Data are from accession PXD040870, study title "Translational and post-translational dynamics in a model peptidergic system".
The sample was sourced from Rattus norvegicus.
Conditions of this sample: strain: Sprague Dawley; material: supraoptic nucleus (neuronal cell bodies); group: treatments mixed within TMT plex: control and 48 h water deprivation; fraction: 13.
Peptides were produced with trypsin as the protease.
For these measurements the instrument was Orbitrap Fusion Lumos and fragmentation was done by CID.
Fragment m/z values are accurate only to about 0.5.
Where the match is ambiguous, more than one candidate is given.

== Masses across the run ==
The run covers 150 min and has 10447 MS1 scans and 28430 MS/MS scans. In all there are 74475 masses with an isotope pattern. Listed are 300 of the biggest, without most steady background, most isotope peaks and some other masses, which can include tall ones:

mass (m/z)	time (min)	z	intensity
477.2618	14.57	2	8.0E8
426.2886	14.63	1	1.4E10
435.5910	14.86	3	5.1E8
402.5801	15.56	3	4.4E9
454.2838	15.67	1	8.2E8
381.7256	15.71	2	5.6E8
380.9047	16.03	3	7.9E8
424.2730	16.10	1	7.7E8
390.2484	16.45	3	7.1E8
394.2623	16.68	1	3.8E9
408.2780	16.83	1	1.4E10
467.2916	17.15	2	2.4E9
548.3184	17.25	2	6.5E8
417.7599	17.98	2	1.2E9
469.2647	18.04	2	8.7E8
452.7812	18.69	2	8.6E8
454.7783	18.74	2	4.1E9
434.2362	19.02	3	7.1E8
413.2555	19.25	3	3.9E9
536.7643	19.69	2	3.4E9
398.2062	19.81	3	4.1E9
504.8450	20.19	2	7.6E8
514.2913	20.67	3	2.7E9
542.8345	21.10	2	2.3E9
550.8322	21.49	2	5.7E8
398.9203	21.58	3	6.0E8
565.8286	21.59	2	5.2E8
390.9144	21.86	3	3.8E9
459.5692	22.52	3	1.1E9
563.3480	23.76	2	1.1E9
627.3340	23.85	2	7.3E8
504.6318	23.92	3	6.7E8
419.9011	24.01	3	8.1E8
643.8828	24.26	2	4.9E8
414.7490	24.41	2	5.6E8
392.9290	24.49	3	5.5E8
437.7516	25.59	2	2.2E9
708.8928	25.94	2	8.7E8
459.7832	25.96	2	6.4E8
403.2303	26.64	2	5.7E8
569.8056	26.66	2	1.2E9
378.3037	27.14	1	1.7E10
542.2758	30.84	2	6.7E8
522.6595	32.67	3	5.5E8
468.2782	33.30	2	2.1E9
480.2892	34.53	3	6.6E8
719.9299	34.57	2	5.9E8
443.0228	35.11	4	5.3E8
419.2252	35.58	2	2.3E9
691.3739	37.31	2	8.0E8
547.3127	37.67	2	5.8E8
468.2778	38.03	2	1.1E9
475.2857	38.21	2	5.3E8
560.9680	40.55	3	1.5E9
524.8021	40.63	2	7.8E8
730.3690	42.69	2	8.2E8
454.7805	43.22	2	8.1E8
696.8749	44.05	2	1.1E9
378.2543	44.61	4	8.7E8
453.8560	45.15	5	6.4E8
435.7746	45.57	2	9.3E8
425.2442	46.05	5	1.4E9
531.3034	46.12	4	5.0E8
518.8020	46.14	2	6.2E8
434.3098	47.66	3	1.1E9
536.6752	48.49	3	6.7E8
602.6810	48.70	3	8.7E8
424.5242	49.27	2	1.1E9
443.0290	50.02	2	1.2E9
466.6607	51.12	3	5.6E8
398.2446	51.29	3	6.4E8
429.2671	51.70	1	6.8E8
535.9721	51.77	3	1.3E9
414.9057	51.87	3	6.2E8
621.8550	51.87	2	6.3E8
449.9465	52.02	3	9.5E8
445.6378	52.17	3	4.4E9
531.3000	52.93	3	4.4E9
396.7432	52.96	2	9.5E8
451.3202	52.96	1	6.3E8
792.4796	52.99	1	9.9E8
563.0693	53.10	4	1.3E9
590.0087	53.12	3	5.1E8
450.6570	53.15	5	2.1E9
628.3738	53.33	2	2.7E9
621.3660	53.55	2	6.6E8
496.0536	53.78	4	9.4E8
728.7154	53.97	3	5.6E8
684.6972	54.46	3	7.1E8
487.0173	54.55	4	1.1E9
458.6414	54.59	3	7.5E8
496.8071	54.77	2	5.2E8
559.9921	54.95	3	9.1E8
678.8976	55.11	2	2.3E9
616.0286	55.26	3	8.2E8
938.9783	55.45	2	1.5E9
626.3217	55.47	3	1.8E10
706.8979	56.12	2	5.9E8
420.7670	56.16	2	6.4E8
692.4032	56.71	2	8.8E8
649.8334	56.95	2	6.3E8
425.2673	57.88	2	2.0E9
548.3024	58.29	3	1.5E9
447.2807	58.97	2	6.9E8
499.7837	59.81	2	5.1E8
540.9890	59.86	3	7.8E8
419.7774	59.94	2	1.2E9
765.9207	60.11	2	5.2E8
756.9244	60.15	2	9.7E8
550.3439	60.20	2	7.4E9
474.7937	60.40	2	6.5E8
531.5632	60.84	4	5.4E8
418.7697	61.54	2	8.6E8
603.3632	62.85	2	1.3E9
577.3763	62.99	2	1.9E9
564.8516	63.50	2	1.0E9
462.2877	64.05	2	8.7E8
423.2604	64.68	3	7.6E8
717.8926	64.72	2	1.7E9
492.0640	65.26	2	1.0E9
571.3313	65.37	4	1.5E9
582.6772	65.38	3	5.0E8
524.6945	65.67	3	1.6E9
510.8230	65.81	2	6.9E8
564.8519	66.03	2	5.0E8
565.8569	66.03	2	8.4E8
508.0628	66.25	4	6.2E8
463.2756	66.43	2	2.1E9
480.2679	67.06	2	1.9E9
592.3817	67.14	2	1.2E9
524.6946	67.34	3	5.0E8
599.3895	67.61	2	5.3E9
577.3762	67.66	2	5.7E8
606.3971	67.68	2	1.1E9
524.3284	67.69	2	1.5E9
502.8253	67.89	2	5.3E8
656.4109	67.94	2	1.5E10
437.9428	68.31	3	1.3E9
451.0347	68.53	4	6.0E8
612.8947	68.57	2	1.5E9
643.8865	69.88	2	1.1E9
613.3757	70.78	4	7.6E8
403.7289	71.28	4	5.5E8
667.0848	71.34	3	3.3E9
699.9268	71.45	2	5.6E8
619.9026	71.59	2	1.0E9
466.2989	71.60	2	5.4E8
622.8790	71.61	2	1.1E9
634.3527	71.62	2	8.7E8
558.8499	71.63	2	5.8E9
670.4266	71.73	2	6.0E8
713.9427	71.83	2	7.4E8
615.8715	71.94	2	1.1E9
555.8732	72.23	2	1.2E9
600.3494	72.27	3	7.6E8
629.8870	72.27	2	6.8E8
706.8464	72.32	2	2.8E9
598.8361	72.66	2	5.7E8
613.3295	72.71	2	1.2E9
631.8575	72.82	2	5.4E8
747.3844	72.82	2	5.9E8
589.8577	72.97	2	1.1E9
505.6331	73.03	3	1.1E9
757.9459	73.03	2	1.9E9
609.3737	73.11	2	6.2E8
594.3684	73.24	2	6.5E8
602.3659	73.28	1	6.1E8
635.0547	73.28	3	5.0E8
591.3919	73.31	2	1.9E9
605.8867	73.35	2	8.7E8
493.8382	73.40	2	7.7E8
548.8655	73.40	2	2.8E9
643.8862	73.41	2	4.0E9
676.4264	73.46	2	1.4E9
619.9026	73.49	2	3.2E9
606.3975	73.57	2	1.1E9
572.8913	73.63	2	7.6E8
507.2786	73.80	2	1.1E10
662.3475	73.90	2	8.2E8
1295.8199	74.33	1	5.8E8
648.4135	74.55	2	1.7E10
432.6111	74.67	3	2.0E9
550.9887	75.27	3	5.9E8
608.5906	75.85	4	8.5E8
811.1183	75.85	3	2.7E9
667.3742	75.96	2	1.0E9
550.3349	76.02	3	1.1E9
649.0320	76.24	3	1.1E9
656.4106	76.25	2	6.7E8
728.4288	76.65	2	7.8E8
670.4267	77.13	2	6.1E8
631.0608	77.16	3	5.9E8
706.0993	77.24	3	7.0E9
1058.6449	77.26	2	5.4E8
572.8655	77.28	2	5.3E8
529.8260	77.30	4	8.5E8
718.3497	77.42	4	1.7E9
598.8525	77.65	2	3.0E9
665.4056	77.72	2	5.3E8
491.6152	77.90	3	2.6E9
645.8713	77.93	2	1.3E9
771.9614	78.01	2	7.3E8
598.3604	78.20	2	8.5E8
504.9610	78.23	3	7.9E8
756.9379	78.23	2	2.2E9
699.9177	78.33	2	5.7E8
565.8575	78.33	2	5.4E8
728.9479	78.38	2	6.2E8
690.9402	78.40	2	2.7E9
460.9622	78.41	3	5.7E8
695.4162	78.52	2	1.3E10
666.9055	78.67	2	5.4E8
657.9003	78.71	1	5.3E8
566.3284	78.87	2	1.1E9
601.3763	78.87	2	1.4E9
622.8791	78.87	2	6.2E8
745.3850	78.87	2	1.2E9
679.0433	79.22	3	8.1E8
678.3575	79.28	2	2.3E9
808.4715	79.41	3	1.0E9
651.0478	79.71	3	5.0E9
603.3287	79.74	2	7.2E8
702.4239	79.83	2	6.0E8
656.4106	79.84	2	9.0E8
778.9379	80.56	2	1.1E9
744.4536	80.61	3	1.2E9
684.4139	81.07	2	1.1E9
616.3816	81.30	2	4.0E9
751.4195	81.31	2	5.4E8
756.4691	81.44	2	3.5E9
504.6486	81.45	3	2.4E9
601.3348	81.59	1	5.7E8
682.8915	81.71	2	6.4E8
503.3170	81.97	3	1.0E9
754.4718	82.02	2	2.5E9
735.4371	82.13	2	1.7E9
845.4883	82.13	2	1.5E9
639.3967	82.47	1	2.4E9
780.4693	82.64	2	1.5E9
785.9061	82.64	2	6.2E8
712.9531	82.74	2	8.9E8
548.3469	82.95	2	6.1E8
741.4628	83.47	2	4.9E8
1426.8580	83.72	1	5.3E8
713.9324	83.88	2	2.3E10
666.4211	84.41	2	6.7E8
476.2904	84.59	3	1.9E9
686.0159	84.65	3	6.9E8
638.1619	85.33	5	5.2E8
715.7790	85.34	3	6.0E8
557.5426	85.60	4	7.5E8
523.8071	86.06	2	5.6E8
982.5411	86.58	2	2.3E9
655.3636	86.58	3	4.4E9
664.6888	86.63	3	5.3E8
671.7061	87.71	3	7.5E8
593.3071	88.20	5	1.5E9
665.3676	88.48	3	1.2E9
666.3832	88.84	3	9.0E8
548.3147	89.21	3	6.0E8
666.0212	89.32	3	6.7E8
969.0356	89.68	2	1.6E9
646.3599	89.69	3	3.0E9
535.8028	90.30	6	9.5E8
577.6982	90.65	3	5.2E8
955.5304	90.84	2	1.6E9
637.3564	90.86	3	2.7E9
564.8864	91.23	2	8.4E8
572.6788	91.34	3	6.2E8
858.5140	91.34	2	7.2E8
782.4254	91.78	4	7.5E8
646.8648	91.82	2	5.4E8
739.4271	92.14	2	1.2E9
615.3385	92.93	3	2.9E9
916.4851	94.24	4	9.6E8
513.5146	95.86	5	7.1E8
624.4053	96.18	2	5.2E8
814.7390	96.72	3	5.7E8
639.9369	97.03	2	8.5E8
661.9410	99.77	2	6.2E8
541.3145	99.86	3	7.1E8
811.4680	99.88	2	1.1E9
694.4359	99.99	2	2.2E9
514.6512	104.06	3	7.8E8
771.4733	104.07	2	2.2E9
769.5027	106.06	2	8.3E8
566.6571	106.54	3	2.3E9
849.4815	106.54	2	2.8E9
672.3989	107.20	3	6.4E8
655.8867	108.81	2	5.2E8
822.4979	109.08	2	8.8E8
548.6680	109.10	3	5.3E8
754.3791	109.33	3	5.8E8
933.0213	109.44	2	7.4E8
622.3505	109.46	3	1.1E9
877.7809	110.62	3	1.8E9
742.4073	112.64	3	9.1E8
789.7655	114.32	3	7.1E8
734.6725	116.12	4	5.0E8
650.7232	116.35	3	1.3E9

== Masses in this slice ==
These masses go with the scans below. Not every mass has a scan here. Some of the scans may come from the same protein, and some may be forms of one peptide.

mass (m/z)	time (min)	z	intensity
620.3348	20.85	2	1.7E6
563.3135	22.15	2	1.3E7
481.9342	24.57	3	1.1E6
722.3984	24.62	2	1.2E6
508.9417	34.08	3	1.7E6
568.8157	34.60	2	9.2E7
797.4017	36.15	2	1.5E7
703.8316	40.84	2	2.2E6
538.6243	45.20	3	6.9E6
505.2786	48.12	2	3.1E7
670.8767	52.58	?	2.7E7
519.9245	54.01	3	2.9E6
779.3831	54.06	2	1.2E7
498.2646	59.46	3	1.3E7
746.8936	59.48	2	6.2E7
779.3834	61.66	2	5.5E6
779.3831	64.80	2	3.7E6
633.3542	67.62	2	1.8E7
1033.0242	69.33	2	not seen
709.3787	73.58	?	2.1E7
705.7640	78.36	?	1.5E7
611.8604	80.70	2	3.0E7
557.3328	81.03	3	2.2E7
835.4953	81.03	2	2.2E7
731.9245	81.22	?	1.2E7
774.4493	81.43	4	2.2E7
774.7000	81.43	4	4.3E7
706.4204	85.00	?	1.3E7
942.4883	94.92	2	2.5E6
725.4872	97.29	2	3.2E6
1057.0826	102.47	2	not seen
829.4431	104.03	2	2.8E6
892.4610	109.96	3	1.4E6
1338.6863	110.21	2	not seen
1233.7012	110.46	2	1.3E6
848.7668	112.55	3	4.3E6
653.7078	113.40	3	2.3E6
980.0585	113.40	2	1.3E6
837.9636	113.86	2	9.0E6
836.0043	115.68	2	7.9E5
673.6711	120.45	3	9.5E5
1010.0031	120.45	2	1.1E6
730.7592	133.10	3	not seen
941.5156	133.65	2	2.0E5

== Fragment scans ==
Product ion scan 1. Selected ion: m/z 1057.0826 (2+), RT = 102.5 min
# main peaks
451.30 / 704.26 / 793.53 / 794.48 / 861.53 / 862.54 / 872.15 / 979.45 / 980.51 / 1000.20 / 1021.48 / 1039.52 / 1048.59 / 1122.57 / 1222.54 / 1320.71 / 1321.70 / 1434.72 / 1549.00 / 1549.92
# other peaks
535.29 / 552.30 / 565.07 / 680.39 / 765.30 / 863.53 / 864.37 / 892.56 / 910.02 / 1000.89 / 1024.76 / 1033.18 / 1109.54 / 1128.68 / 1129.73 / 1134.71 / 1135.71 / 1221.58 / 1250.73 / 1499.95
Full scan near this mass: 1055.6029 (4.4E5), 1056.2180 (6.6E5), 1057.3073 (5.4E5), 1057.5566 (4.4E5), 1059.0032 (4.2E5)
Annotation: {"451.30": "y1", "552.30": "y2", "680.39": "y3", "793.53": "y4", "892.56": "y5", "1134.71": "y7", "535.29": "b2", "765.30": "b4", "864.37": "b5", "979.45": "b6", "1221.58": "b8", "1320.71": "b9"}
Ranked matches:
- (tmtpro)-DDTEVDELVLQTK(tmtpro) (confidence 0.98)
Source protein: Tyrosine-protein kinase BAZ1B (Baz1b, A6J0E2)

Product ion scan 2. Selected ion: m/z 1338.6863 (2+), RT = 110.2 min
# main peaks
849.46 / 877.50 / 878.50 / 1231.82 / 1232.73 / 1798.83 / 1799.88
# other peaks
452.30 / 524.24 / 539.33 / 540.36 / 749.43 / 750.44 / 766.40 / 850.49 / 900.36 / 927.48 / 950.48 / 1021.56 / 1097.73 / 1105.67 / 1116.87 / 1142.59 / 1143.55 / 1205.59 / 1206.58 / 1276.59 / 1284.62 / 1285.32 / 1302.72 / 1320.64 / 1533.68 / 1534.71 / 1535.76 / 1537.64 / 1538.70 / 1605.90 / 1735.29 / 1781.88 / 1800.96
Annotation: {"524.24": "y4", "950.48": "y8", "1021.56": "y9", "1205.59": "y11", "1533.68": "y15", "1798.83": "y18", "900.36": "y18++", "452.30": "b1", "539.33": "b2", "749.43": "b4", "877.50": "b5", "1142.59": "b8", "1781.88": "y18-NH3", "849.46": "y7 or a5", "750.44": "b4 isotope", "878.50": "b5 isotope", "1143.55": "b8 isotope", "1534.71": "y15 isotope"}
Ranked matches:
- (tmtpro)-FSPLQPPAPSGSPSATPLDFDSR via the M+1 peak (confidence 0.90)
Source protein: Eukaryotic translation initiation factor 4 gamma, 3 (Eif4g3, A0A8I6A378)

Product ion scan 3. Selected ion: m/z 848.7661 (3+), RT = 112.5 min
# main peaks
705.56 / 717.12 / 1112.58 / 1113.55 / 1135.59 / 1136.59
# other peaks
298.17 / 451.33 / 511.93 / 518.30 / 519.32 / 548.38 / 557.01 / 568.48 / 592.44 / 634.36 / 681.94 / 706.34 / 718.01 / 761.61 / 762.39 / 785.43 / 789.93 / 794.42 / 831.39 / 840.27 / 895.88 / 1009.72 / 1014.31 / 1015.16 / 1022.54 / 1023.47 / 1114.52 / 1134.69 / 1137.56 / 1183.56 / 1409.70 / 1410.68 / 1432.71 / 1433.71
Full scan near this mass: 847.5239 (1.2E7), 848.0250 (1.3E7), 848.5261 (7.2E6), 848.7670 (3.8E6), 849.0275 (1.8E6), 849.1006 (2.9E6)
Annotation: {"518.30": "y4", "785.43": "y7", "1112.58": "y10", "557.01": "y10++", "1183.56": "y11", "592.44": "y11++", "1409.70": "y13", "705.56": "y13++", "634.36": "b3", "794.42": "b4", "1022.54": "b6", "511.93": "b6++", "1135.59": "b7", "568.48": "b7++", "1432.71": "b10", "717.12": "b10++", "1014.31": "b16++", "519.32": "y4 isotope", "1023.47": "b6 isotope", "1113.55": "y10 isotope", "1136.59": "b7 isotope", "1410.68": "y13 isotope", "1433.71": "b10 isotope"}
Ranked matches:
- (tmtpro)-SELC(cam)LDLPEAPDDPAVLETR (confidence 0.90)
Source protein: KN motif and ankyrin repeat domain-containing protein 2 (Kank2, D3ZD05)

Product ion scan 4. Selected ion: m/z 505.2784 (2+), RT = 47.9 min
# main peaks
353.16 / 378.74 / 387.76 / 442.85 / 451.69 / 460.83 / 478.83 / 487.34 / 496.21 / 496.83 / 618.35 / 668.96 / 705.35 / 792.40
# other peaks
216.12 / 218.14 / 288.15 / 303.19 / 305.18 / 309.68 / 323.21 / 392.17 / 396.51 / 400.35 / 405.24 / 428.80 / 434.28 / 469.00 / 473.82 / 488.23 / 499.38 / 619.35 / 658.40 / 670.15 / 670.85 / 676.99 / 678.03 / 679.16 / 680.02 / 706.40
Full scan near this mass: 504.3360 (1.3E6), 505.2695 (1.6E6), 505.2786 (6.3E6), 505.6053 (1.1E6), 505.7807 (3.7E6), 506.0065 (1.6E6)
Annotation: {"218.14": "y2", "305.18": "y3", "392.17": "y4", "434.28": "b1", "618.35": "b3", "705.35": "b4", "792.40": "b5", "288.15": "y3-NH3", "487.34": "b2-H2O", "496.21": "parent-H2O++", "619.35": "b3 isotope", "706.40": "b4 isotope"}
Ranked matches:
- (tmtpro)-EALSSQA (confidence 0.60)
Source protein: Inactive hydroxysteroid dehydrogenase-like protein 1 (Hsdl1, Q4V8B7), if the peptide is right

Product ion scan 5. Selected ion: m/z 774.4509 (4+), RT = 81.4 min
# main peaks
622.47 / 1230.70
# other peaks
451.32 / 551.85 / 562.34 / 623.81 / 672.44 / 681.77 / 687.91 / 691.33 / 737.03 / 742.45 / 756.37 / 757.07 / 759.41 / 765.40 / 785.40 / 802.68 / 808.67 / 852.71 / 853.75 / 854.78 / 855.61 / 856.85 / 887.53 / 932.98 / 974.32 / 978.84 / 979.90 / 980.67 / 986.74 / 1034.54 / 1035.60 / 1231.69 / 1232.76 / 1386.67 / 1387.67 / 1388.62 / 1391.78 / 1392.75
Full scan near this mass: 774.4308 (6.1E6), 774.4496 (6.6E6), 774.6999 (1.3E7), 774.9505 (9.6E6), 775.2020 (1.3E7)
Annotation: {"672.44": "y6", "759.41": "y7", "887.53": "y8", "1034.54": "y9", "1230.70": "y11", "562.34": "b2", "691.33": "b3", "622.47": "b8+++", "742.45": "y7-NH3", "1035.60": "y9 isotope", "1231.69": "y11 isotope"}
Ranked matches:
- (tmtpro)-QEEK(tmtpro)PK(tmtpro)PDPVFQSPSTVLR (confidence 0.99)
Source protein: Eukaryotic translation initiation factor 4 gamma, 3 (Eif4g3, A0A8I6A378)

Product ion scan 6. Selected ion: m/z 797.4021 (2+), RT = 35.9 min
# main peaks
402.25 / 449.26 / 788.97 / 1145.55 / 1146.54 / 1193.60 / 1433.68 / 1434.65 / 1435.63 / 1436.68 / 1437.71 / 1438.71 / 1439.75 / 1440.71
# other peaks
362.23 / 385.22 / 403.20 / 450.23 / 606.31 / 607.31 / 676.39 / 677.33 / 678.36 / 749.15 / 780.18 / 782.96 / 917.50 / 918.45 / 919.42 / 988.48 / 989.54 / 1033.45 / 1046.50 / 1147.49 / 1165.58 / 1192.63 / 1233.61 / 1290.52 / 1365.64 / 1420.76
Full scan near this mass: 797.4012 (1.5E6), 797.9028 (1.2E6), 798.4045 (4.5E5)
Annotation: {"402.25": "y4", "606.31": "y6", "677.33": "y7", "918.45": "y10", "1145.55": "y13", "362.23": "b1", "449.26": "b2", "676.39": "b5", "917.50": "b8", "988.48": "b9", "1192.63": "b11", "385.22": "y4-NH3", "607.31": "y6 isotope"}
Ranked matches:
- (tmtpro)-GSP(ox)GGP(ox)GAAGFP(ox)GGR (confidence 0.70)
Source protein: Collagen alpha-1(III) chain (Col3a1, P13941), if the peptide is right

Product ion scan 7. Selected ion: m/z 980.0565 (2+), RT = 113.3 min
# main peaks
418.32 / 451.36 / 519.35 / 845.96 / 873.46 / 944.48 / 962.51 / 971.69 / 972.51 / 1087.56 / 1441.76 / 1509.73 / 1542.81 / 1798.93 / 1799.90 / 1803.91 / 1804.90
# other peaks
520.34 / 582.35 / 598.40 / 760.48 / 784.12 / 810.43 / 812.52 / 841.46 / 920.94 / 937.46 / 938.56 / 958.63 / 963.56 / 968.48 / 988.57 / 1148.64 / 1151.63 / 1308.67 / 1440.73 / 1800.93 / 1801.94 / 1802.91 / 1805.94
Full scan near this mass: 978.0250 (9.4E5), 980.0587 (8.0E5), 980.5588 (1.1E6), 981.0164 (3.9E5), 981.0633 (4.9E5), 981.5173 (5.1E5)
Annotation: {"451.36": "y1", "582.35": "y2", "937.46": "y5", "1440.73": "y9", "418.32": "b1", "519.35": "b2", "598.40": "b3-H2O", "520.34": "b2 isotope"}
Ranked matches:
- (tmtpro)-LTPQMFNQLMK(tmtpro) (confidence 0.98)
Source protein: Eukaryotic translation initiation factor 4 gamma, 3 (Eif4g3, A0A8I6A378)

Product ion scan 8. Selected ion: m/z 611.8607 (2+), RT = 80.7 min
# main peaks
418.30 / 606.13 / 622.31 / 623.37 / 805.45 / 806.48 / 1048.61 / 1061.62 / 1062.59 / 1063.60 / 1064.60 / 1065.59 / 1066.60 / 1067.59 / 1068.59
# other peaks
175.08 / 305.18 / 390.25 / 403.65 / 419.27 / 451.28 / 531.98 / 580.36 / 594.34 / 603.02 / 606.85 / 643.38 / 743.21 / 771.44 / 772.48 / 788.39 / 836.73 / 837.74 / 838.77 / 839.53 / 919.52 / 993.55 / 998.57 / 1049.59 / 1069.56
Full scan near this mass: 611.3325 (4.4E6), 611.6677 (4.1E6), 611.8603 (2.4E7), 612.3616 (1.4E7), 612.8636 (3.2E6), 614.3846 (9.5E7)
Annotation: {"175.08": "y1", "580.36": "y4", "805.45": "y6", "418.30": "b1", "643.38": "b3", "919.52": "b5", "1048.61": "b6", "390.25": "a1", "603.02": "parent-H2O++", "419.27": "b1 isotope", "1049.59": "b6 isotope"}
Ranked matches:
- (tmtpro)-LPQYLER (confidence 0.98)
Source protein: Small ribosomal subunit protein mS27 (Mrps27, D4A3E8)

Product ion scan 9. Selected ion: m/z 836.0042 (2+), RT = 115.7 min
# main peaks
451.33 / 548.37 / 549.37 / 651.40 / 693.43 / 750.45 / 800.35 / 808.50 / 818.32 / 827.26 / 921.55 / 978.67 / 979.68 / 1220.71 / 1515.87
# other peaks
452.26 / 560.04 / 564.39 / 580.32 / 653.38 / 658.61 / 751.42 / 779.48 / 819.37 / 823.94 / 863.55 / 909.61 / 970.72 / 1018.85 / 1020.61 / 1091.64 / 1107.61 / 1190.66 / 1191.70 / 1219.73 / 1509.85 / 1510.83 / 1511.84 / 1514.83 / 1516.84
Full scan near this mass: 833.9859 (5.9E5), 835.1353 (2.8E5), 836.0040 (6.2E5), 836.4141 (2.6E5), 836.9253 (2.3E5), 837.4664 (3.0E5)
Annotation: {"451.33": "y1", "564.39": "y2", "693.43": "y3", "808.50": "y4", "921.55": "y5", "1020.61": "y6", "1091.64": "y7", "1219.73": "y8", "452.26": "b1", "580.32": "b2", "651.40": "b3", "750.45": "b4", "863.55": "b5", "978.67": "b6", "1107.61": "b7", "1220.71": "b8", "827.26": "parent-H2O++", "751.42": "b4 isotope", "979.68": "b6 isotope"}
Ranked matches:
- (tmtpro)-FQAVLDELK(tmtpro) (confidence 0.99)
Source protein: Transcription initiation factor TFIID subunit 7 (Taf7, A0A8I6ABH9)

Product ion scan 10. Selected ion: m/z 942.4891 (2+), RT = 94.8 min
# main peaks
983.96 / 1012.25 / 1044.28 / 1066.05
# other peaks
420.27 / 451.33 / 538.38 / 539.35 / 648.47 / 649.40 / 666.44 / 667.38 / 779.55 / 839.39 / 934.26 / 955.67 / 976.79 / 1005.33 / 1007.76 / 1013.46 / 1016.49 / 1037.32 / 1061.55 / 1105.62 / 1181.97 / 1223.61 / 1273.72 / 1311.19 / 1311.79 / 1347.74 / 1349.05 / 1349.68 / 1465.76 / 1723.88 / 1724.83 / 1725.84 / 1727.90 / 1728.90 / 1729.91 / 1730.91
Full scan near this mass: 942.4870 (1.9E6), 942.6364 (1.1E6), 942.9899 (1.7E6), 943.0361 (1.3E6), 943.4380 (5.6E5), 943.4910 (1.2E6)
Annotation: {"538.38": "y4", "420.27": "b1", "976.79": "b6", "649.40": "y5-H2O", "539.35": "y4 isotope"}
Ranked matches:
- (tmtpro)-DLENSLQIEAYER (confidence 0.90)
Source protein: Serine/threonine-protein kinase MRCK beta (Cdc42bpb, Q7TT49)

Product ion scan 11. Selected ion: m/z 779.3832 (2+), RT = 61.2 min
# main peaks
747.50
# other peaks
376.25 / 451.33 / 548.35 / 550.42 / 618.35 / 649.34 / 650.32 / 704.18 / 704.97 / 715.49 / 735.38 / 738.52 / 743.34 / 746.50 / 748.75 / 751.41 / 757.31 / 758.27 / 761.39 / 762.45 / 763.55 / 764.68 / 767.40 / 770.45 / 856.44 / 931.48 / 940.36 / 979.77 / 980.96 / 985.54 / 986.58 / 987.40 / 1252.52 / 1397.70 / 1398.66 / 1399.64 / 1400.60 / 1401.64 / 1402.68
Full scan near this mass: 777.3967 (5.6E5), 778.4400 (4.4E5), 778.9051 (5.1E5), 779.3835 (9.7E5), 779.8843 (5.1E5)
Annotation: {"618.35": "b3", "770.45": "parent-H2O++"}
Ranked matches:
- (tmtpro)-ALETQM(ox)EEMR (confidence 0.70)
- (tmtpro)-ALETQMEEM(ox)R (confidence 0.20)
Same sequence; the site is what is uncertain.
Source protein: Myosin-10 (Myh11, A0A8I6A8G7)

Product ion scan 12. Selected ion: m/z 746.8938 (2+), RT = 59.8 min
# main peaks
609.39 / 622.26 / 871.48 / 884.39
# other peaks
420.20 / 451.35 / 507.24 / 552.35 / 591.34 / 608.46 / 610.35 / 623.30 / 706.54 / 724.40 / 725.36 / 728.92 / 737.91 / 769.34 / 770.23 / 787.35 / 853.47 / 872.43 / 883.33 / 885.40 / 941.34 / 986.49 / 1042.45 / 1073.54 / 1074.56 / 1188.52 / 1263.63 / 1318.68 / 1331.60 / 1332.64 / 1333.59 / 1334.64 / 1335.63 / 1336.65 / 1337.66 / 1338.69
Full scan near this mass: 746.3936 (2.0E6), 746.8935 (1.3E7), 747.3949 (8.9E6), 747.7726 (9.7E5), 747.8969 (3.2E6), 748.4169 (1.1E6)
Annotation: {"451.35": "y1", "552.35": "y2", "609.39": "y3", "724.40": "y4", "871.48": "y5", "986.49": "y6", "1073.54": "y7", "420.20": "b1", "507.24": "b2", "622.26": "b3", "769.34": "b4", "884.39": "b5", "941.34": "b6", "1042.45": "b7", "591.34": "y3-H2O", "706.54": "y4-H2O", "853.47": "y5-H2O", "737.91": "parent-H2O++", "610.35": "y3 isotope", "623.30": "b3 isotope", "725.36": "y4 isotope", "770.23": "b4 isotope", "872.43": "y5 isotope", "885.40": "b5 isotope", "1074.56": "y7 isotope"}
Ranked matches:
- (tmtpro)-DSDFN(deam)GTK(tmtpro) (confidence 0.99)
Source protein: Myosin-10 (Myh11, A0A8I6A8G7)

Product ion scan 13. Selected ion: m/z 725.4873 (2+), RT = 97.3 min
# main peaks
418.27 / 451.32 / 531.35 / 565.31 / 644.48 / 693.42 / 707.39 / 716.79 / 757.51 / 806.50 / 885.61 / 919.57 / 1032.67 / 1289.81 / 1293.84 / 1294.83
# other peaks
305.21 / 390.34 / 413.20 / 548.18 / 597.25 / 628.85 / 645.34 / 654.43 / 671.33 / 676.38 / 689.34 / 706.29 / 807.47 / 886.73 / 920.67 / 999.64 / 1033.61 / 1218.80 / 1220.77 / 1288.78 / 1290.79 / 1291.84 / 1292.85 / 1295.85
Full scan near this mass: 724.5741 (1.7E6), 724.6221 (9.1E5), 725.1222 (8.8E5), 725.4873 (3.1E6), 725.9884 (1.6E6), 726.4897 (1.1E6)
Annotation: {"451.32": "y1", "565.31": "y2", "693.42": "y3", "806.50": "y4", "919.57": "y5", "1032.67": "y6", "418.27": "b1", "531.35": "b2", "644.48": "b3", "757.51": "b4", "885.61": "b5", "999.64": "b6", "676.38": "y3-NH3", "390.34": "a1", "716.79": "parent-H2O++", "645.34": "b3 isotope", "807.47": "y4 isotope", "886.73": "b5 isotope", "920.67": "y5 isotope", "1033.61": "y6 isotope"}
Ranked matches:
- (tmtpro)-LILLQNK(tmtpro) (confidence 0.45)
- (tmtpro)-ILILQNK(tmtpro) (confidence 0.45)
- (tmtpro)-LLLLQNK(tmtpro) (confidence 0.10)
The I/L forms fit the peaks equally well.
Source protein: Kinesin-like protein KIF21B (Kif21b, F1M5N7) (or a close relative)

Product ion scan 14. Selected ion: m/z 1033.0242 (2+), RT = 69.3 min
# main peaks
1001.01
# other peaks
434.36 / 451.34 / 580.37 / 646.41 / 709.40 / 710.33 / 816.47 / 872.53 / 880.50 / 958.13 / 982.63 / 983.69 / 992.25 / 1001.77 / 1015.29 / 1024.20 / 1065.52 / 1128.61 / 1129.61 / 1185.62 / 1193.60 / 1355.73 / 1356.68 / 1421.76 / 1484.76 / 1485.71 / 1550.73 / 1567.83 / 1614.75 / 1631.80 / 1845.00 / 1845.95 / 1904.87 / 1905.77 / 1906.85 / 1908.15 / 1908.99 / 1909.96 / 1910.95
Annotation: {"451.34": "y1", "580.37": "y2", "709.40": "y3", "872.53": "y4", "1128.61": "y6", "1185.62": "y7", "1355.73": "y9", "816.47": "y11++", "710.33": "b3", "880.50": "b5", "1065.52": "b7", "1193.60": "b8", "1356.68": "b9", "1485.71": "b10", "1024.20": "parent-H2O++", "1129.61": "y6 isotope"}
Ranked matches:
- (tmtpro)-EM(ox)EGLGQQYEEK(tmtpro) (confidence 0.99)
Source protein: Myosin-10 (Myh11, A0A8I6A8G7)

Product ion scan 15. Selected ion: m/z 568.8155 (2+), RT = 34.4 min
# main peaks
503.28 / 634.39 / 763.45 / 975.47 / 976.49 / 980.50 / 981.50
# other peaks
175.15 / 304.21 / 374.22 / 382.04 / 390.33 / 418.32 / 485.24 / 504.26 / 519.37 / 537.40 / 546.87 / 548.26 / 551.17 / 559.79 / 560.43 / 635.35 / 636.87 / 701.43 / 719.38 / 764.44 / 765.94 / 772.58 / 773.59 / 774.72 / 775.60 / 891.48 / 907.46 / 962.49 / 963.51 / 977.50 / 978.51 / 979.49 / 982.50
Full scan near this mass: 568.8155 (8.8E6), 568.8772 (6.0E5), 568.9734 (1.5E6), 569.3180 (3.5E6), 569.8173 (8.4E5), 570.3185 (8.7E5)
Annotation: {"175.15": "y1", "374.22": "y3", "503.28": "y4", "719.38": "y6", "418.32": "b1", "519.37": "b2", "634.39": "b3", "763.45": "b4", "891.48": "b5", "962.49": "b6", "485.24": "y4-H2O", "701.43": "y6-H2O", "390.33": "a1", "559.79": "parent-H2O++", "504.26": "y4 isotope", "635.35": "b3 isotope", "764.44": "b4 isotope", "963.51": "b6 isotope"}
Ranked matches:
- (tmtpro)-LTDEQAR (confidence 0.99)
Source protein: Disks large homolog 1 (Dlg1, Q62696)

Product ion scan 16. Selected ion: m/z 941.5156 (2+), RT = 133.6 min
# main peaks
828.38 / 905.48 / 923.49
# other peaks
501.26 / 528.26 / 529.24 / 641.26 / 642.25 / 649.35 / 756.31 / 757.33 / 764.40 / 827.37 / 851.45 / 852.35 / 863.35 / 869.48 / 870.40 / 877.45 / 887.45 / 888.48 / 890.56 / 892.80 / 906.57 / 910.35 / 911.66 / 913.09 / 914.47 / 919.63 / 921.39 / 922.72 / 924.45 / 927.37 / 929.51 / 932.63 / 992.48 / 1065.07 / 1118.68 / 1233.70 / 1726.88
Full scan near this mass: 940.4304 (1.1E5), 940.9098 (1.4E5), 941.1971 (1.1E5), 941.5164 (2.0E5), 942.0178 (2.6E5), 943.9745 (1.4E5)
Annotation: {"890.56": "y7", "1118.68": "y9", "1233.70": "y10", "649.35": "b3", "764.40": "b4", "877.45": "b5", "992.48": "b6", "932.63": "parent-H2O++"}
Ranked matches:
- (tmtpro)-TQDDIDTILQLFR (confidence 0.90)
Source protein: KN motif and ankyrin repeat domain-containing protein 2 (Kank2, D3ZD05)

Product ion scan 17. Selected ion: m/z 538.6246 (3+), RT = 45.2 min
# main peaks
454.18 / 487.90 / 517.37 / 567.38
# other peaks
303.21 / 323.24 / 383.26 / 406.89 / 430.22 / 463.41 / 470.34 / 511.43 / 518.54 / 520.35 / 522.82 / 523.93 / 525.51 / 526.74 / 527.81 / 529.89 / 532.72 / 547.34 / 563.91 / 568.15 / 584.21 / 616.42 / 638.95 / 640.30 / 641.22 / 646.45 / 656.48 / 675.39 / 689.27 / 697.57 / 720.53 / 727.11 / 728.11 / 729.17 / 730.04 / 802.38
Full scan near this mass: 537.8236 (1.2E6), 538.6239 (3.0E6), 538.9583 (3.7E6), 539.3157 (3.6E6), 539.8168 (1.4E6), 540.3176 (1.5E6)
Annotation: {"303.21": "y2", "689.27": "y5", "802.38": "y6", "470.34": "y7++", "547.34": "b2", "675.39": "b3", "406.89": "b4++", "463.41": "b5++", "656.48": "b8++", "720.53": "b9++", "454.18": "b5-H2O++", "532.72": "parent-H2O+++"}
Ranked matches:
- (tmtpro)-LEQHLEQEQR (confidence 0.99)
Source protein: 5-azacytidine induced gene 1 (Predicted), isoform CRA_a (Cep131, A6HLA8)

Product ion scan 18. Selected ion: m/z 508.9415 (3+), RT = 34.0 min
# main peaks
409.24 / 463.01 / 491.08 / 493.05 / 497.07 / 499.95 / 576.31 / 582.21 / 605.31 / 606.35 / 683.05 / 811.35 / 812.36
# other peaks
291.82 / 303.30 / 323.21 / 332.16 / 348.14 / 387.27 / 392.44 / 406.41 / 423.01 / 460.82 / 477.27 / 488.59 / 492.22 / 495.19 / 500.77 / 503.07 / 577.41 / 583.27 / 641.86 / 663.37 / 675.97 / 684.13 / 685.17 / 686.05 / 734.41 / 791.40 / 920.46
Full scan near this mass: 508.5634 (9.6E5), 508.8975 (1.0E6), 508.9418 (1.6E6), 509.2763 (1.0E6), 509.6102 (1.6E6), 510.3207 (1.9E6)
Annotation: {"409.24": "y3", "605.31": "y5", "303.30": "y5++", "734.41": "y6", "582.21": "y10++", "477.27": "b2", "576.31": "b3", "663.37": "b4", "791.40": "b5", "920.46": "b6", "460.82": "b6++", "675.97": "b10++", "387.27": "b5-H2O++", "503.07": "parent-H2O+++", "577.41": "b3 isotope", "606.35": "y5 isotope"}
Ranked matches:
- (tmtpro)-GDVSQEPVPHR (confidence 0.99)
Source protein: Farnesyl diphosphate synthase (Rusc1, A0A8I5Y687)

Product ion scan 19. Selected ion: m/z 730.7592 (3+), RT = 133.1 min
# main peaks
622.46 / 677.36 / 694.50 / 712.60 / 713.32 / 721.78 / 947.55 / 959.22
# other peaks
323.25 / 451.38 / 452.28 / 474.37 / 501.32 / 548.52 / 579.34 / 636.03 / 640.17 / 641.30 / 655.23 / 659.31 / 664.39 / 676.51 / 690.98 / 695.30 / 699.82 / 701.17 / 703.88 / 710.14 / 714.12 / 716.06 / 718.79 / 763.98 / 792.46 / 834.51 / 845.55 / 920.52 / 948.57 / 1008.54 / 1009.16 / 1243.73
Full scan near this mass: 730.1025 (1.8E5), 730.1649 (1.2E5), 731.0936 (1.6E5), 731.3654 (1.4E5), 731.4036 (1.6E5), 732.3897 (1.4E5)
Annotation: {"501.32": "y4", "664.39": "y5", "792.46": "y6", "920.52": "y7", "1243.73": "y10", "622.46": "y10++", "834.51": "b4", "947.55": "b5", "474.37": "b5++", "579.34": "b7++", "636.03": "b8++", "699.82": "b9++", "763.98": "b10++", "845.55": "b11++", "959.22": "b13++", "1008.54": "b14++", "690.98": "b9-H2O++", "948.57": "b5 isotope"}
Ranked matches:
- (tmtpro)-WTELLPLIQQYQVVR (confidence 0.99)
Source protein: Ribonuclease inhibitor (Rnh1, P29315)

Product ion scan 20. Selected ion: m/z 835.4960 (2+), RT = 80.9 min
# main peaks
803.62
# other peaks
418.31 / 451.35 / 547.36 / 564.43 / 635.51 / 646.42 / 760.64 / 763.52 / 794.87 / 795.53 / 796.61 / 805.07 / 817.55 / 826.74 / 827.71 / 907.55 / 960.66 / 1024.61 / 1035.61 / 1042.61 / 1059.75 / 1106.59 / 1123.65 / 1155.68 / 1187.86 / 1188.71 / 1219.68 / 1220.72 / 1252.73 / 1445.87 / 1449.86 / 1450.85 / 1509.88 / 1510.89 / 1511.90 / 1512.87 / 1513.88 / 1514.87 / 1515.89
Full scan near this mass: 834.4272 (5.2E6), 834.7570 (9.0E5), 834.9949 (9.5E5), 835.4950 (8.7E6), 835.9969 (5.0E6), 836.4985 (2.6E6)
Annotation: {"451.35": "y1", "564.43": "y2", "635.51": "y3", "1024.61": "y6", "1252.73": "y8", "418.31": "b1", "646.42": "b3", "760.64": "b4", "907.55": "b5", "1035.61": "b6", "1219.68": "b8", "826.74": "parent-H2O++", "1220.72": "b8 isotope"}
Ranked matches:
- (tmtpro)-LEVNM(ox)QALK(tmtpro) (confidence 0.99)
Source protein: Myosin-10 (Myh11, A0A8I6A8G7)

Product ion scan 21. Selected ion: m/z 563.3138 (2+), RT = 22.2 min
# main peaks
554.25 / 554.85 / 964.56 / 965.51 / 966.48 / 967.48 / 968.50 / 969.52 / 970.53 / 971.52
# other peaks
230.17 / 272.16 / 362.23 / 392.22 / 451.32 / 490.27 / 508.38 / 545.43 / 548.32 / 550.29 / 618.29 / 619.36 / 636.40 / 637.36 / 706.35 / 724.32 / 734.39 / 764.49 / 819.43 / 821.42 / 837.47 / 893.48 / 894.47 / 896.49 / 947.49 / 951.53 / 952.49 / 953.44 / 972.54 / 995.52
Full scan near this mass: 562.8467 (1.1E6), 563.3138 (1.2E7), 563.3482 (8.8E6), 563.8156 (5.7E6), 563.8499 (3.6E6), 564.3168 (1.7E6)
Annotation: {"734.39": "y7", "392.22": "b1", "550.29": "b3", "637.36": "b4", "724.32": "b5", "837.47": "b6", "951.53": "b7", "272.16": "y2-NH3", "706.35": "b5-H2O", "819.43": "b6-H2O", "451.32": "a2", "554.25": "parent-H2O++", "952.49": "b7 isotope"}
Ranked matches:
- (tmtpro)-SSASSLNR (confidence 0.99)
Source protein: Eukaryotic translation initiation factor 4 gamma, 3 (Eif4g3, A0A8I6A378)

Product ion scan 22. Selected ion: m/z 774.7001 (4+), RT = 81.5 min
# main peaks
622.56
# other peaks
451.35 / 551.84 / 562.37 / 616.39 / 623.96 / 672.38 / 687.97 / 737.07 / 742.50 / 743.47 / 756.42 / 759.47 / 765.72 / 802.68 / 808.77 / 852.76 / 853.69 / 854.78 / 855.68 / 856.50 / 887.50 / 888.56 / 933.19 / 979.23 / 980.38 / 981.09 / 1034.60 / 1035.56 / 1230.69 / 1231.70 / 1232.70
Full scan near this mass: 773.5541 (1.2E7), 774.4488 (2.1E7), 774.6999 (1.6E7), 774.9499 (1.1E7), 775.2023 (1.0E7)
Annotation: {"672.38": "y6", "759.47": "y7", "887.50": "y8", "1034.60": "y9", "1230.69": "y11", "562.37": "b2", "622.56": "b8+++", "742.50": "y7-NH3", "743.47": "y7-NH3 isotope", "1035.56": "y9 isotope", "1231.70": "y11 isotope"}
Ranked matches:
- (tmtpro)-QEEK(tmtpro)PK(tmtpro)PDPVFQSPSTVLR via the M+1 peak (confidence 0.99)
Source protein: Eukaryotic translation initiation factor 4 gamma, 3 (Eif4g3, A0A8I6A378)

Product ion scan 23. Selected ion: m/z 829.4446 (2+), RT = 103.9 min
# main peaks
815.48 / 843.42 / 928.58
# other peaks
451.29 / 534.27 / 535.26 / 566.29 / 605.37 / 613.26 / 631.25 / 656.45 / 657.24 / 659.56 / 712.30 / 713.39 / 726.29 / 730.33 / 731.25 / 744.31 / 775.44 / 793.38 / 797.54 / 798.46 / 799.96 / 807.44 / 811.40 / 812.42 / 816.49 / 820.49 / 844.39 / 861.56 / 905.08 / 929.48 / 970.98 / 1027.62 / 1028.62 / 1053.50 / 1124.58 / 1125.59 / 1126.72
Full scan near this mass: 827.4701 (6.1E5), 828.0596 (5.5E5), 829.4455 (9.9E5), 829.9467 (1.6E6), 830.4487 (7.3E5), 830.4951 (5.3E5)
Annotation: {"534.27": "y4", "605.37": "y5", "815.48": "y7", "928.58": "y8", "1027.62": "y9", "1126.72": "y10", "631.25": "b6", "730.33": "b7", "843.42": "b8", "1053.50": "b10", "1124.58": "b11", "798.46": "y7-NH3", "613.26": "b6-H2O", "712.30": "b7-H2O", "820.49": "parent-H2O++", "535.26": "y4 isotope", "713.39": "b7-H2O isotope", "731.25": "b7 isotope", "816.49": "y7 isotope", "844.39": "b8 isotope", "929.48": "y8 isotope", "1028.62": "y9 isotope", "1125.59": "b11 isotope"}
Ranked matches:
- GEETDVVLPLAPYVR (confidence 0.90)
Source protein: Neural cell adhesion molecule L1-like protein (Chl1, M0RC17)

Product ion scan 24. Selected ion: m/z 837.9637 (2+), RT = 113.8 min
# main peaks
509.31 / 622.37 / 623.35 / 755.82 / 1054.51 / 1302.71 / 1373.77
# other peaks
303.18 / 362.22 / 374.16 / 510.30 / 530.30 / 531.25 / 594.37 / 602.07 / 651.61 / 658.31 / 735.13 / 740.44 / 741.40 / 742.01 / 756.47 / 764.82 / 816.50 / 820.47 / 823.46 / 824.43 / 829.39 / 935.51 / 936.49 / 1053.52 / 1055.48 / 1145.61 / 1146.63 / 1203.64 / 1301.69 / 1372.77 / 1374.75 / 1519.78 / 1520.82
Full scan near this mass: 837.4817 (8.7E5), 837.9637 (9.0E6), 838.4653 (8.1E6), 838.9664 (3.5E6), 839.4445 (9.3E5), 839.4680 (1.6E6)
Annotation: {"303.18": "y2", "374.16": "y3", "530.30": "y5", "740.44": "y7", "1053.52": "y10", "362.22": "b1", "509.31": "b2", "622.37": "b3", "935.51": "b6", "1145.61": "b8", "1301.69": "b10", "1372.77": "b11", "755.82": "b12++", "823.46": "y8-H2O", "816.50": "b5-H2O", "594.37": "a3", "510.30": "b2 isotope", "623.35": "b3 isotope"}
Ranked matches:
- (tmtpro)-GFIPDTPIGVAHF (confidence 0.99)
Source protein: IQ motif and SEC7 domain-containing protein 3 (Iqsec3, Q76M68)

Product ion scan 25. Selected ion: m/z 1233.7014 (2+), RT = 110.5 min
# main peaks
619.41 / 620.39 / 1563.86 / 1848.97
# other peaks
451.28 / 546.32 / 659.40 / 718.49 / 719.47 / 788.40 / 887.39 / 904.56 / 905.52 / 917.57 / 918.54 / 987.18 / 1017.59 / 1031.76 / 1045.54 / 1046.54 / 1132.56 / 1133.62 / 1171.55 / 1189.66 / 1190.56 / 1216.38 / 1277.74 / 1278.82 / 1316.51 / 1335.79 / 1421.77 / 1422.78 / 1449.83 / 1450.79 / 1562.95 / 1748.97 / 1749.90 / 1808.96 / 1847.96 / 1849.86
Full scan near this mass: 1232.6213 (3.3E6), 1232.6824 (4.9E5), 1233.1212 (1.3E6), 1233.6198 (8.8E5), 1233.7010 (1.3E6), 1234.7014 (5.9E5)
Annotation: {"451.28": "y1", "619.41": "y3", "718.49": "y4", "904.56": "y5", "1277.74": "y8", "546.32": "b2", "659.40": "b3", "788.40": "b4", "917.57": "b5", "1045.54": "b6", "1132.56": "b7", "1189.66": "b8", "1449.83": "b10", "1562.95": "b11", "1748.97": "b12", "1847.96": "b13", "1171.55": "b8-H2O", "620.39": "y3 isotope", "719.47": "y4 isotope", "918.54": "b5 isotope", "1046.54": "b6 isotope", "1190.56": "b8 isotope", "1450.79": "b10 isotope"}
Ranked matches:
- (tmtpro)-QIIEEQSGPYIWVPAK(tmtpro) (confidence 0.99)
Source protein: Disks large homolog 1 (Dlg1, Q62696)

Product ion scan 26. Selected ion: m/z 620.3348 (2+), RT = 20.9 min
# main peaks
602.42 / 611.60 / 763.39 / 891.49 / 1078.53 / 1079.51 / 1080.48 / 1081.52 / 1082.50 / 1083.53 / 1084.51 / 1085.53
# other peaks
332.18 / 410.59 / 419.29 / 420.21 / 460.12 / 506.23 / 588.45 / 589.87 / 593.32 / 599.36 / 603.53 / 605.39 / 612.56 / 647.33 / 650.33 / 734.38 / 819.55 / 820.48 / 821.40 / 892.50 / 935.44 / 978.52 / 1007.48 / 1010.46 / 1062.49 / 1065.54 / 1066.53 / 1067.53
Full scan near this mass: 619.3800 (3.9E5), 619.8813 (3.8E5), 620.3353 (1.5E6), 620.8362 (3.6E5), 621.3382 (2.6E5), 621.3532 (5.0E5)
Annotation: {"647.33": "y6", "734.38": "y7", "821.40": "y8", "419.29": "b1", "506.23": "b2", "593.32": "b3", "650.33": "b4", "763.39": "b5", "891.49": "b6", "978.52": "b7", "1065.54": "b8", "332.18": "y3-NH3", "460.12": "y4-NH3", "611.60": "parent-H2O++", "420.21": "b1 isotope", "892.50": "b6 isotope", "1066.53": "b8 isotope"}
Ranked matches:
- (tmtpro)-NSSGLQSSR (confidence 0.99)
Source protein: CREB regulated transcription coactivator 3 (Crtc3, F1LVL6)

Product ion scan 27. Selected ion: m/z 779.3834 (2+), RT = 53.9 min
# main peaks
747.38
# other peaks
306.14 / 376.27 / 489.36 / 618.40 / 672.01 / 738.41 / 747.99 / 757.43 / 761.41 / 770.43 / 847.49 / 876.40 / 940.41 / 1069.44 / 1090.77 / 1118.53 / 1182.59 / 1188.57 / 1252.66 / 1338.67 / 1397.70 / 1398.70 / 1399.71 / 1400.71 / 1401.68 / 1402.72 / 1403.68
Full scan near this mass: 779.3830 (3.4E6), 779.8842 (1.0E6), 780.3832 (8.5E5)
Annotation: {"306.14": "y2", "940.41": "y7", "376.27": "b1", "489.36": "b2", "618.40": "b3", "847.49": "b5", "1252.66": "b8", "770.43": "parent-H2O++"}
Ranked matches:
- (tmtpro)-ALETQM(ox)EEMR (confidence 0.90)
Source protein: Myosin-10 (Myh11, A0A8I6A8G7)

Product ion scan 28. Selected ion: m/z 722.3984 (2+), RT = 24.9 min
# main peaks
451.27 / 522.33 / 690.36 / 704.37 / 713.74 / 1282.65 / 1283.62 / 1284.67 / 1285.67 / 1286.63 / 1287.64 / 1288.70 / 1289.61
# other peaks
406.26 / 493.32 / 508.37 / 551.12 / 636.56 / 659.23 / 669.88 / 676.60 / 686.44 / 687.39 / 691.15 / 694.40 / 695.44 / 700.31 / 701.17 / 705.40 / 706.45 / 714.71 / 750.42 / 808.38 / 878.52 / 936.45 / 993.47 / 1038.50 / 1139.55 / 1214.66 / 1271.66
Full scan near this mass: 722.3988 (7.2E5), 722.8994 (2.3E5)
Annotation: {"451.27": "y1", "508.37": "y2", "636.56": "y3", "750.42": "y4", "878.52": "y5", "1038.50": "y6", "406.26": "b1", "694.40": "b3", "808.38": "b4", "936.45": "b5", "993.47": "b6", "713.74": "parent-H2O++", "695.44": "b3 isotope"}
Ranked matches:
- (tmtpro)-TC(cam)QNQGK(tmtpro) (confidence 0.99)
Source protein: Discs large MAGUK scaffold protein 2 (Dlg2, A0A8I5ZK38)

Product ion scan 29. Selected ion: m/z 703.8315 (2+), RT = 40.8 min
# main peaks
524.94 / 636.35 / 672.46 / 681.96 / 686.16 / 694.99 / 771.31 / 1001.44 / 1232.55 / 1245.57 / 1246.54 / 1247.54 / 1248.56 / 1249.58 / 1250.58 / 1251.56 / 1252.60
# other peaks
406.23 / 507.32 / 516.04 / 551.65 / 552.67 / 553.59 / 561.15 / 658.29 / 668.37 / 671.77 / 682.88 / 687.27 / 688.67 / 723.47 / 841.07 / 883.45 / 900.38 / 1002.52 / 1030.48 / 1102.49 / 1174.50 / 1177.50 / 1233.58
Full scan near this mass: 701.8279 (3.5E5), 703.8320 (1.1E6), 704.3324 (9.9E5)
Annotation: {"771.31": "y6", "900.38": "y7", "1001.44": "y8", "406.23": "b1", "507.32": "b2", "636.35": "b3", "723.47": "b4", "883.45": "b5", "1030.48": "b6", "1232.55": "b8", "694.99": "parent-H2O++", "1002.52": "y8 isotope", "1233.58": "b8 isotope"}
Ranked matches:
- (tmtpro)-TTESC(cam)FSDR (confidence 0.99)
Source protein: Serine/threonine-protein kinase MRCK beta (Cdc42bpb, Q7TT49)

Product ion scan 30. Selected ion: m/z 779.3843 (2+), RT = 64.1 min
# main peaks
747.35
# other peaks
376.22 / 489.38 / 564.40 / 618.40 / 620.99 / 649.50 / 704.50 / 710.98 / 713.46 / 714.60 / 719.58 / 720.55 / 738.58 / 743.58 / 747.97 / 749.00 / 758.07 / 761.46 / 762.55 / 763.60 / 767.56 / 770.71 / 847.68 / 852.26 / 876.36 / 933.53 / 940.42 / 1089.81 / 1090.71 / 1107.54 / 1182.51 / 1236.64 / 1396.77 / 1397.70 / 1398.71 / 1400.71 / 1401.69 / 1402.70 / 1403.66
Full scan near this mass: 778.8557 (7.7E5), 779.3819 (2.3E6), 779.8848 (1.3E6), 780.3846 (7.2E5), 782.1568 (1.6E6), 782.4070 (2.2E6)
Annotation: {"940.42": "y7", "618.40": "b3", "1236.64": "b8"}
Ranked matches:
- (tmtpro)-ALETQMEEM(ox)R (confidence 0.85)
Source protein: Myosin-10 (Myh11, A0A8I6A8G7)

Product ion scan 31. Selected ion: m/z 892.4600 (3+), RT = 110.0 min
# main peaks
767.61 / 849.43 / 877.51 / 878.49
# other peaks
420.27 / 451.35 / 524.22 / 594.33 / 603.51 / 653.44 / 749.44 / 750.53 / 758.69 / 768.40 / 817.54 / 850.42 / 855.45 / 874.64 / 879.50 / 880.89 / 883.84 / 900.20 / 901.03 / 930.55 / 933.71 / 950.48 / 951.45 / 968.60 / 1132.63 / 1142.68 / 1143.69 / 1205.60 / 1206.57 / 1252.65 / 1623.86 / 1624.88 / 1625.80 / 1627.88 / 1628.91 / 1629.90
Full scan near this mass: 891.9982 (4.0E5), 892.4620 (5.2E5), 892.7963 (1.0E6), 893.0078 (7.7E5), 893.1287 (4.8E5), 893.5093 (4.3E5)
Annotation: {"524.22": "y4", "849.43": "y7", "950.48": "y8", "1205.60": "y11", "603.51": "y11++", "767.61": "y15++", "900.20": "y18++", "749.44": "b4", "877.51": "b5", "1142.68": "b8", "594.33": "y11-H2O++", "850.42": "y7 isotope", "878.49": "b5 isotope", "951.45": "y8 isotope", "1143.69": "b8 isotope", "1206.57": "y11 isotope"}
Ranked matches:
- (tmtpro)-FSPLQPPAPSGSPSATPLDFDSR (confidence 0.90)
Source protein: Eukaryotic translation initiation factor 4 gamma, 3 (Eif4g3, A0A8I6A378)

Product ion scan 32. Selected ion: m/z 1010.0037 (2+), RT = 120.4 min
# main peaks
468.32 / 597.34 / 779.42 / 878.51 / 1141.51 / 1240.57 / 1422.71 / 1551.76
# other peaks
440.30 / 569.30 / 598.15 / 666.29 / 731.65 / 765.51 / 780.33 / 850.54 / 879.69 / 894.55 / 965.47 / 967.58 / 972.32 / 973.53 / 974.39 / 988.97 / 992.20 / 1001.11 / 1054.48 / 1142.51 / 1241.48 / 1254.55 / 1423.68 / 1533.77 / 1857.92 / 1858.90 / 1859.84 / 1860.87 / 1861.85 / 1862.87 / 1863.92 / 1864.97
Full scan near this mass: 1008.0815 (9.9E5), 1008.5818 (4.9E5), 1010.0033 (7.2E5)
Annotation: {"779.42": "y6", "894.55": "y7", "1054.48": "y8", "1141.51": "y9", "1254.55": "y10", "1422.71": "y12", "1551.76": "y13", "468.32": "b1", "597.34": "b2", "765.51": "b4", "878.51": "b5", "965.47": "b6", "1240.57": "b8", "1533.77": "y13-H2O", "440.30": "a1", "569.30": "a2", "850.54": "a5", "666.29": "y5 or a3", "1001.11": "parent-H2O++", "598.15": "b2 isotope", "780.33": "y6 isotope", "879.69": "b5 isotope", "1142.51": "y9 isotope", "1241.48": "b8 isotope", "1423.68": "y12 isotope"}
Ranked matches:
- (tmtpro)-YEPAISC(cam)DLSAFWR (confidence 0.99)
Source protein: ATP-binding cassette, subfamily A (ABC1), member 8a (Abca8a, D3ZCF8)

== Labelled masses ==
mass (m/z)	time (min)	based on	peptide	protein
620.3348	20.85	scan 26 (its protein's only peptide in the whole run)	(tmtpro)-NSSGLQSSR	Crtc3 (rests on one peptide)
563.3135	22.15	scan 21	(tmtpro)-SSASSLNR	Eif4g3
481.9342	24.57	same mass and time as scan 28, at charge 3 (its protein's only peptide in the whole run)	(tmtpro)-TC(cam)QNQGK(tmtpro)	Dlg2 (rests on one peptide)
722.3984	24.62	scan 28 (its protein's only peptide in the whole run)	(tmtpro)-TC(cam)QNQGK(tmtpro)	Dlg2 (rests on one peptide)
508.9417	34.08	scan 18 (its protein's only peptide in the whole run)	(tmtpro)-GDVSQEPVPHR	Rusc1 (rests on one peptide)
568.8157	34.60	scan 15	(tmtpro)-LTDEQAR	Dlg1
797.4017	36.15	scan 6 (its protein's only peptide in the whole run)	(tmtpro)-GSP(ox)GGP(ox)GAAGFP(ox)GGR (uncertain)	Col3a1, if the peptide is right (rests on one peptide)
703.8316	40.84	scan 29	(tmtpro)-TTESC(cam)FSDR	Cdc42bpb
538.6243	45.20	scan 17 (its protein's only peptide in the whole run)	(tmtpro)-LEQHLEQEQR	Cep131 (rests on one peptide)
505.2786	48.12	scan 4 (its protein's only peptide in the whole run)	(tmtpro)-EALSSQA (uncertain)	Hsdl1, if the peptide is right (rests on one peptide)
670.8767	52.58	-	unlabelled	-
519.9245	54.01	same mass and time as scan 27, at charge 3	(tmtpro)-ALETQM(ox)EEMR	Myh11
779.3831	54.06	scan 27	(tmtpro)-ALETQM(ox)EEMR	Myh11
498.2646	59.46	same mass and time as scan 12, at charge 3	(tmtpro)-DSDFN(deam)GTK(tmtpro)	Myh11
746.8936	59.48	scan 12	(tmtpro)-DSDFN(deam)GTK(tmtpro)	Myh11
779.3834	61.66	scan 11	(tmtpro)-ALETQM(ox)EEMR (site uncertain)	Myh11
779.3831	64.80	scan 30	(tmtpro)-ALETQMEEM(ox)R	Myh11
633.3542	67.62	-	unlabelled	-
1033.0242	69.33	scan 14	(tmtpro)-EM(ox)EGLGQQYEEK(tmtpro)	Myh11
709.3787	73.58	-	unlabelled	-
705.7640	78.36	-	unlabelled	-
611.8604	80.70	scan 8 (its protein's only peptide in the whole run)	(tmtpro)-LPQYLER	Mrps27 (rests on one peptide)
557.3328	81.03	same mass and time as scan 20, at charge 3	(tmtpro)-LEVNM(ox)QALK(tmtpro)	Myh11
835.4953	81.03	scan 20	(tmtpro)-LEVNM(ox)QALK(tmtpro)	Myh11
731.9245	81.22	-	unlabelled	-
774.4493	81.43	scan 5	(tmtpro)-QEEK(tmtpro)PK(tmtpro)PDPVFQSPSTVLR	Eif4g3
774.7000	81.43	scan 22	(tmtpro)-QEEK(tmtpro)PK(tmtpro)PDPVFQSPSTVLR via the M+1 peak	Eif4g3
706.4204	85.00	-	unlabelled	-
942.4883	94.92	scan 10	(tmtpro)-DLENSLQIEAYER	Cdc42bpb
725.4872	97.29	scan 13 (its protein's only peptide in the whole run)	(tmtpro)-LILLQNK(tmtpro) (I or L uncertain)	Kif21b (or a close relative) (rests on one peptide)
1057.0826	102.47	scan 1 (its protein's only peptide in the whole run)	(tmtpro)-DDTEVDELVLQTK(tmtpro)	Baz1b (rests on one peptide)
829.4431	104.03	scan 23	GEETDVVLPLAPYVR	Chl1
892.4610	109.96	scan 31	(tmtpro)-FSPLQPPAPSGSPSATPLDFDSR	Eif4g3
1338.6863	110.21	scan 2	(tmtpro)-FSPLQPPAPSGSPSATPLDFDSR via the M+1 peak	Eif4g3
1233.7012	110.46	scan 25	(tmtpro)-QIIEEQSGPYIWVPAK(tmtpro)	Dlg1
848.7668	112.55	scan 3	(tmtpro)-SELC(cam)LDLPEAPDDPAVLETR	Kank2
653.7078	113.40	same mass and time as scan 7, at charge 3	(tmtpro)-LTPQMFNQLMK(tmtpro)	Eif4g3
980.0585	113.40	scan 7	(tmtpro)-LTPQMFNQLMK(tmtpro)	Eif4g3
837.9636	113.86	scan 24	(tmtpro)-GFIPDTPIGVAHF	Iqsec3
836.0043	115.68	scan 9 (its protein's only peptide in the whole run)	(tmtpro)-FQAVLDELK(tmtpro)	Taf7 (rests on one peptide)
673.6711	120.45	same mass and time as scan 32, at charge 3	(tmtpro)-YEPAISC(cam)DLSAFWR	Abca8a
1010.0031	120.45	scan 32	(tmtpro)-YEPAISC(cam)DLSAFWR	Abca8a
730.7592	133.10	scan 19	(tmtpro)-WTELLPLIQQYQVVR	Rnh1
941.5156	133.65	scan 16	(tmtpro)-TQDDIDTILQLFR	Kank2

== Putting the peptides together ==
- Scans 2, 5, 7, 21, 22 and 31: 4 peptides of Eukaryotic translation initiation factor 4 gamma, 3 (Eif4g3, A0A8I6A378). These scans cover residues 409-427, 950-960 and 1278-1308 of its 1769 residues.
- Scans 3 and 16: 2 peptides of KN motif and ankyrin repeat domain-containing protein 2 (Kank2, D3ZD05). These scans cover residues 248-267 and 711-723 of its 847 residues.
- Scans 10 and 29: 2 peptides of Serine/threonine-protein kinase MRCK beta (Cdc42bpb, Q7TT49). These scans cover residues 404-412 and 433-445 of its 1713 residues.
- Scans 11, 12, 14, 20, 27 and 30: 4 peptides of Myosin-10 (Myh11, A0A8I6A8G7). These scans cover residues 1399-1410, 1535-1544, 1564-1572 and 1961-1968 of its 1971 residues.
- Scans 15 and 25: 2 peptides of Disks large homolog 1 (Dlg1, Q62696). These scans cover residues 852-858 and 893-908 of its 911 residues.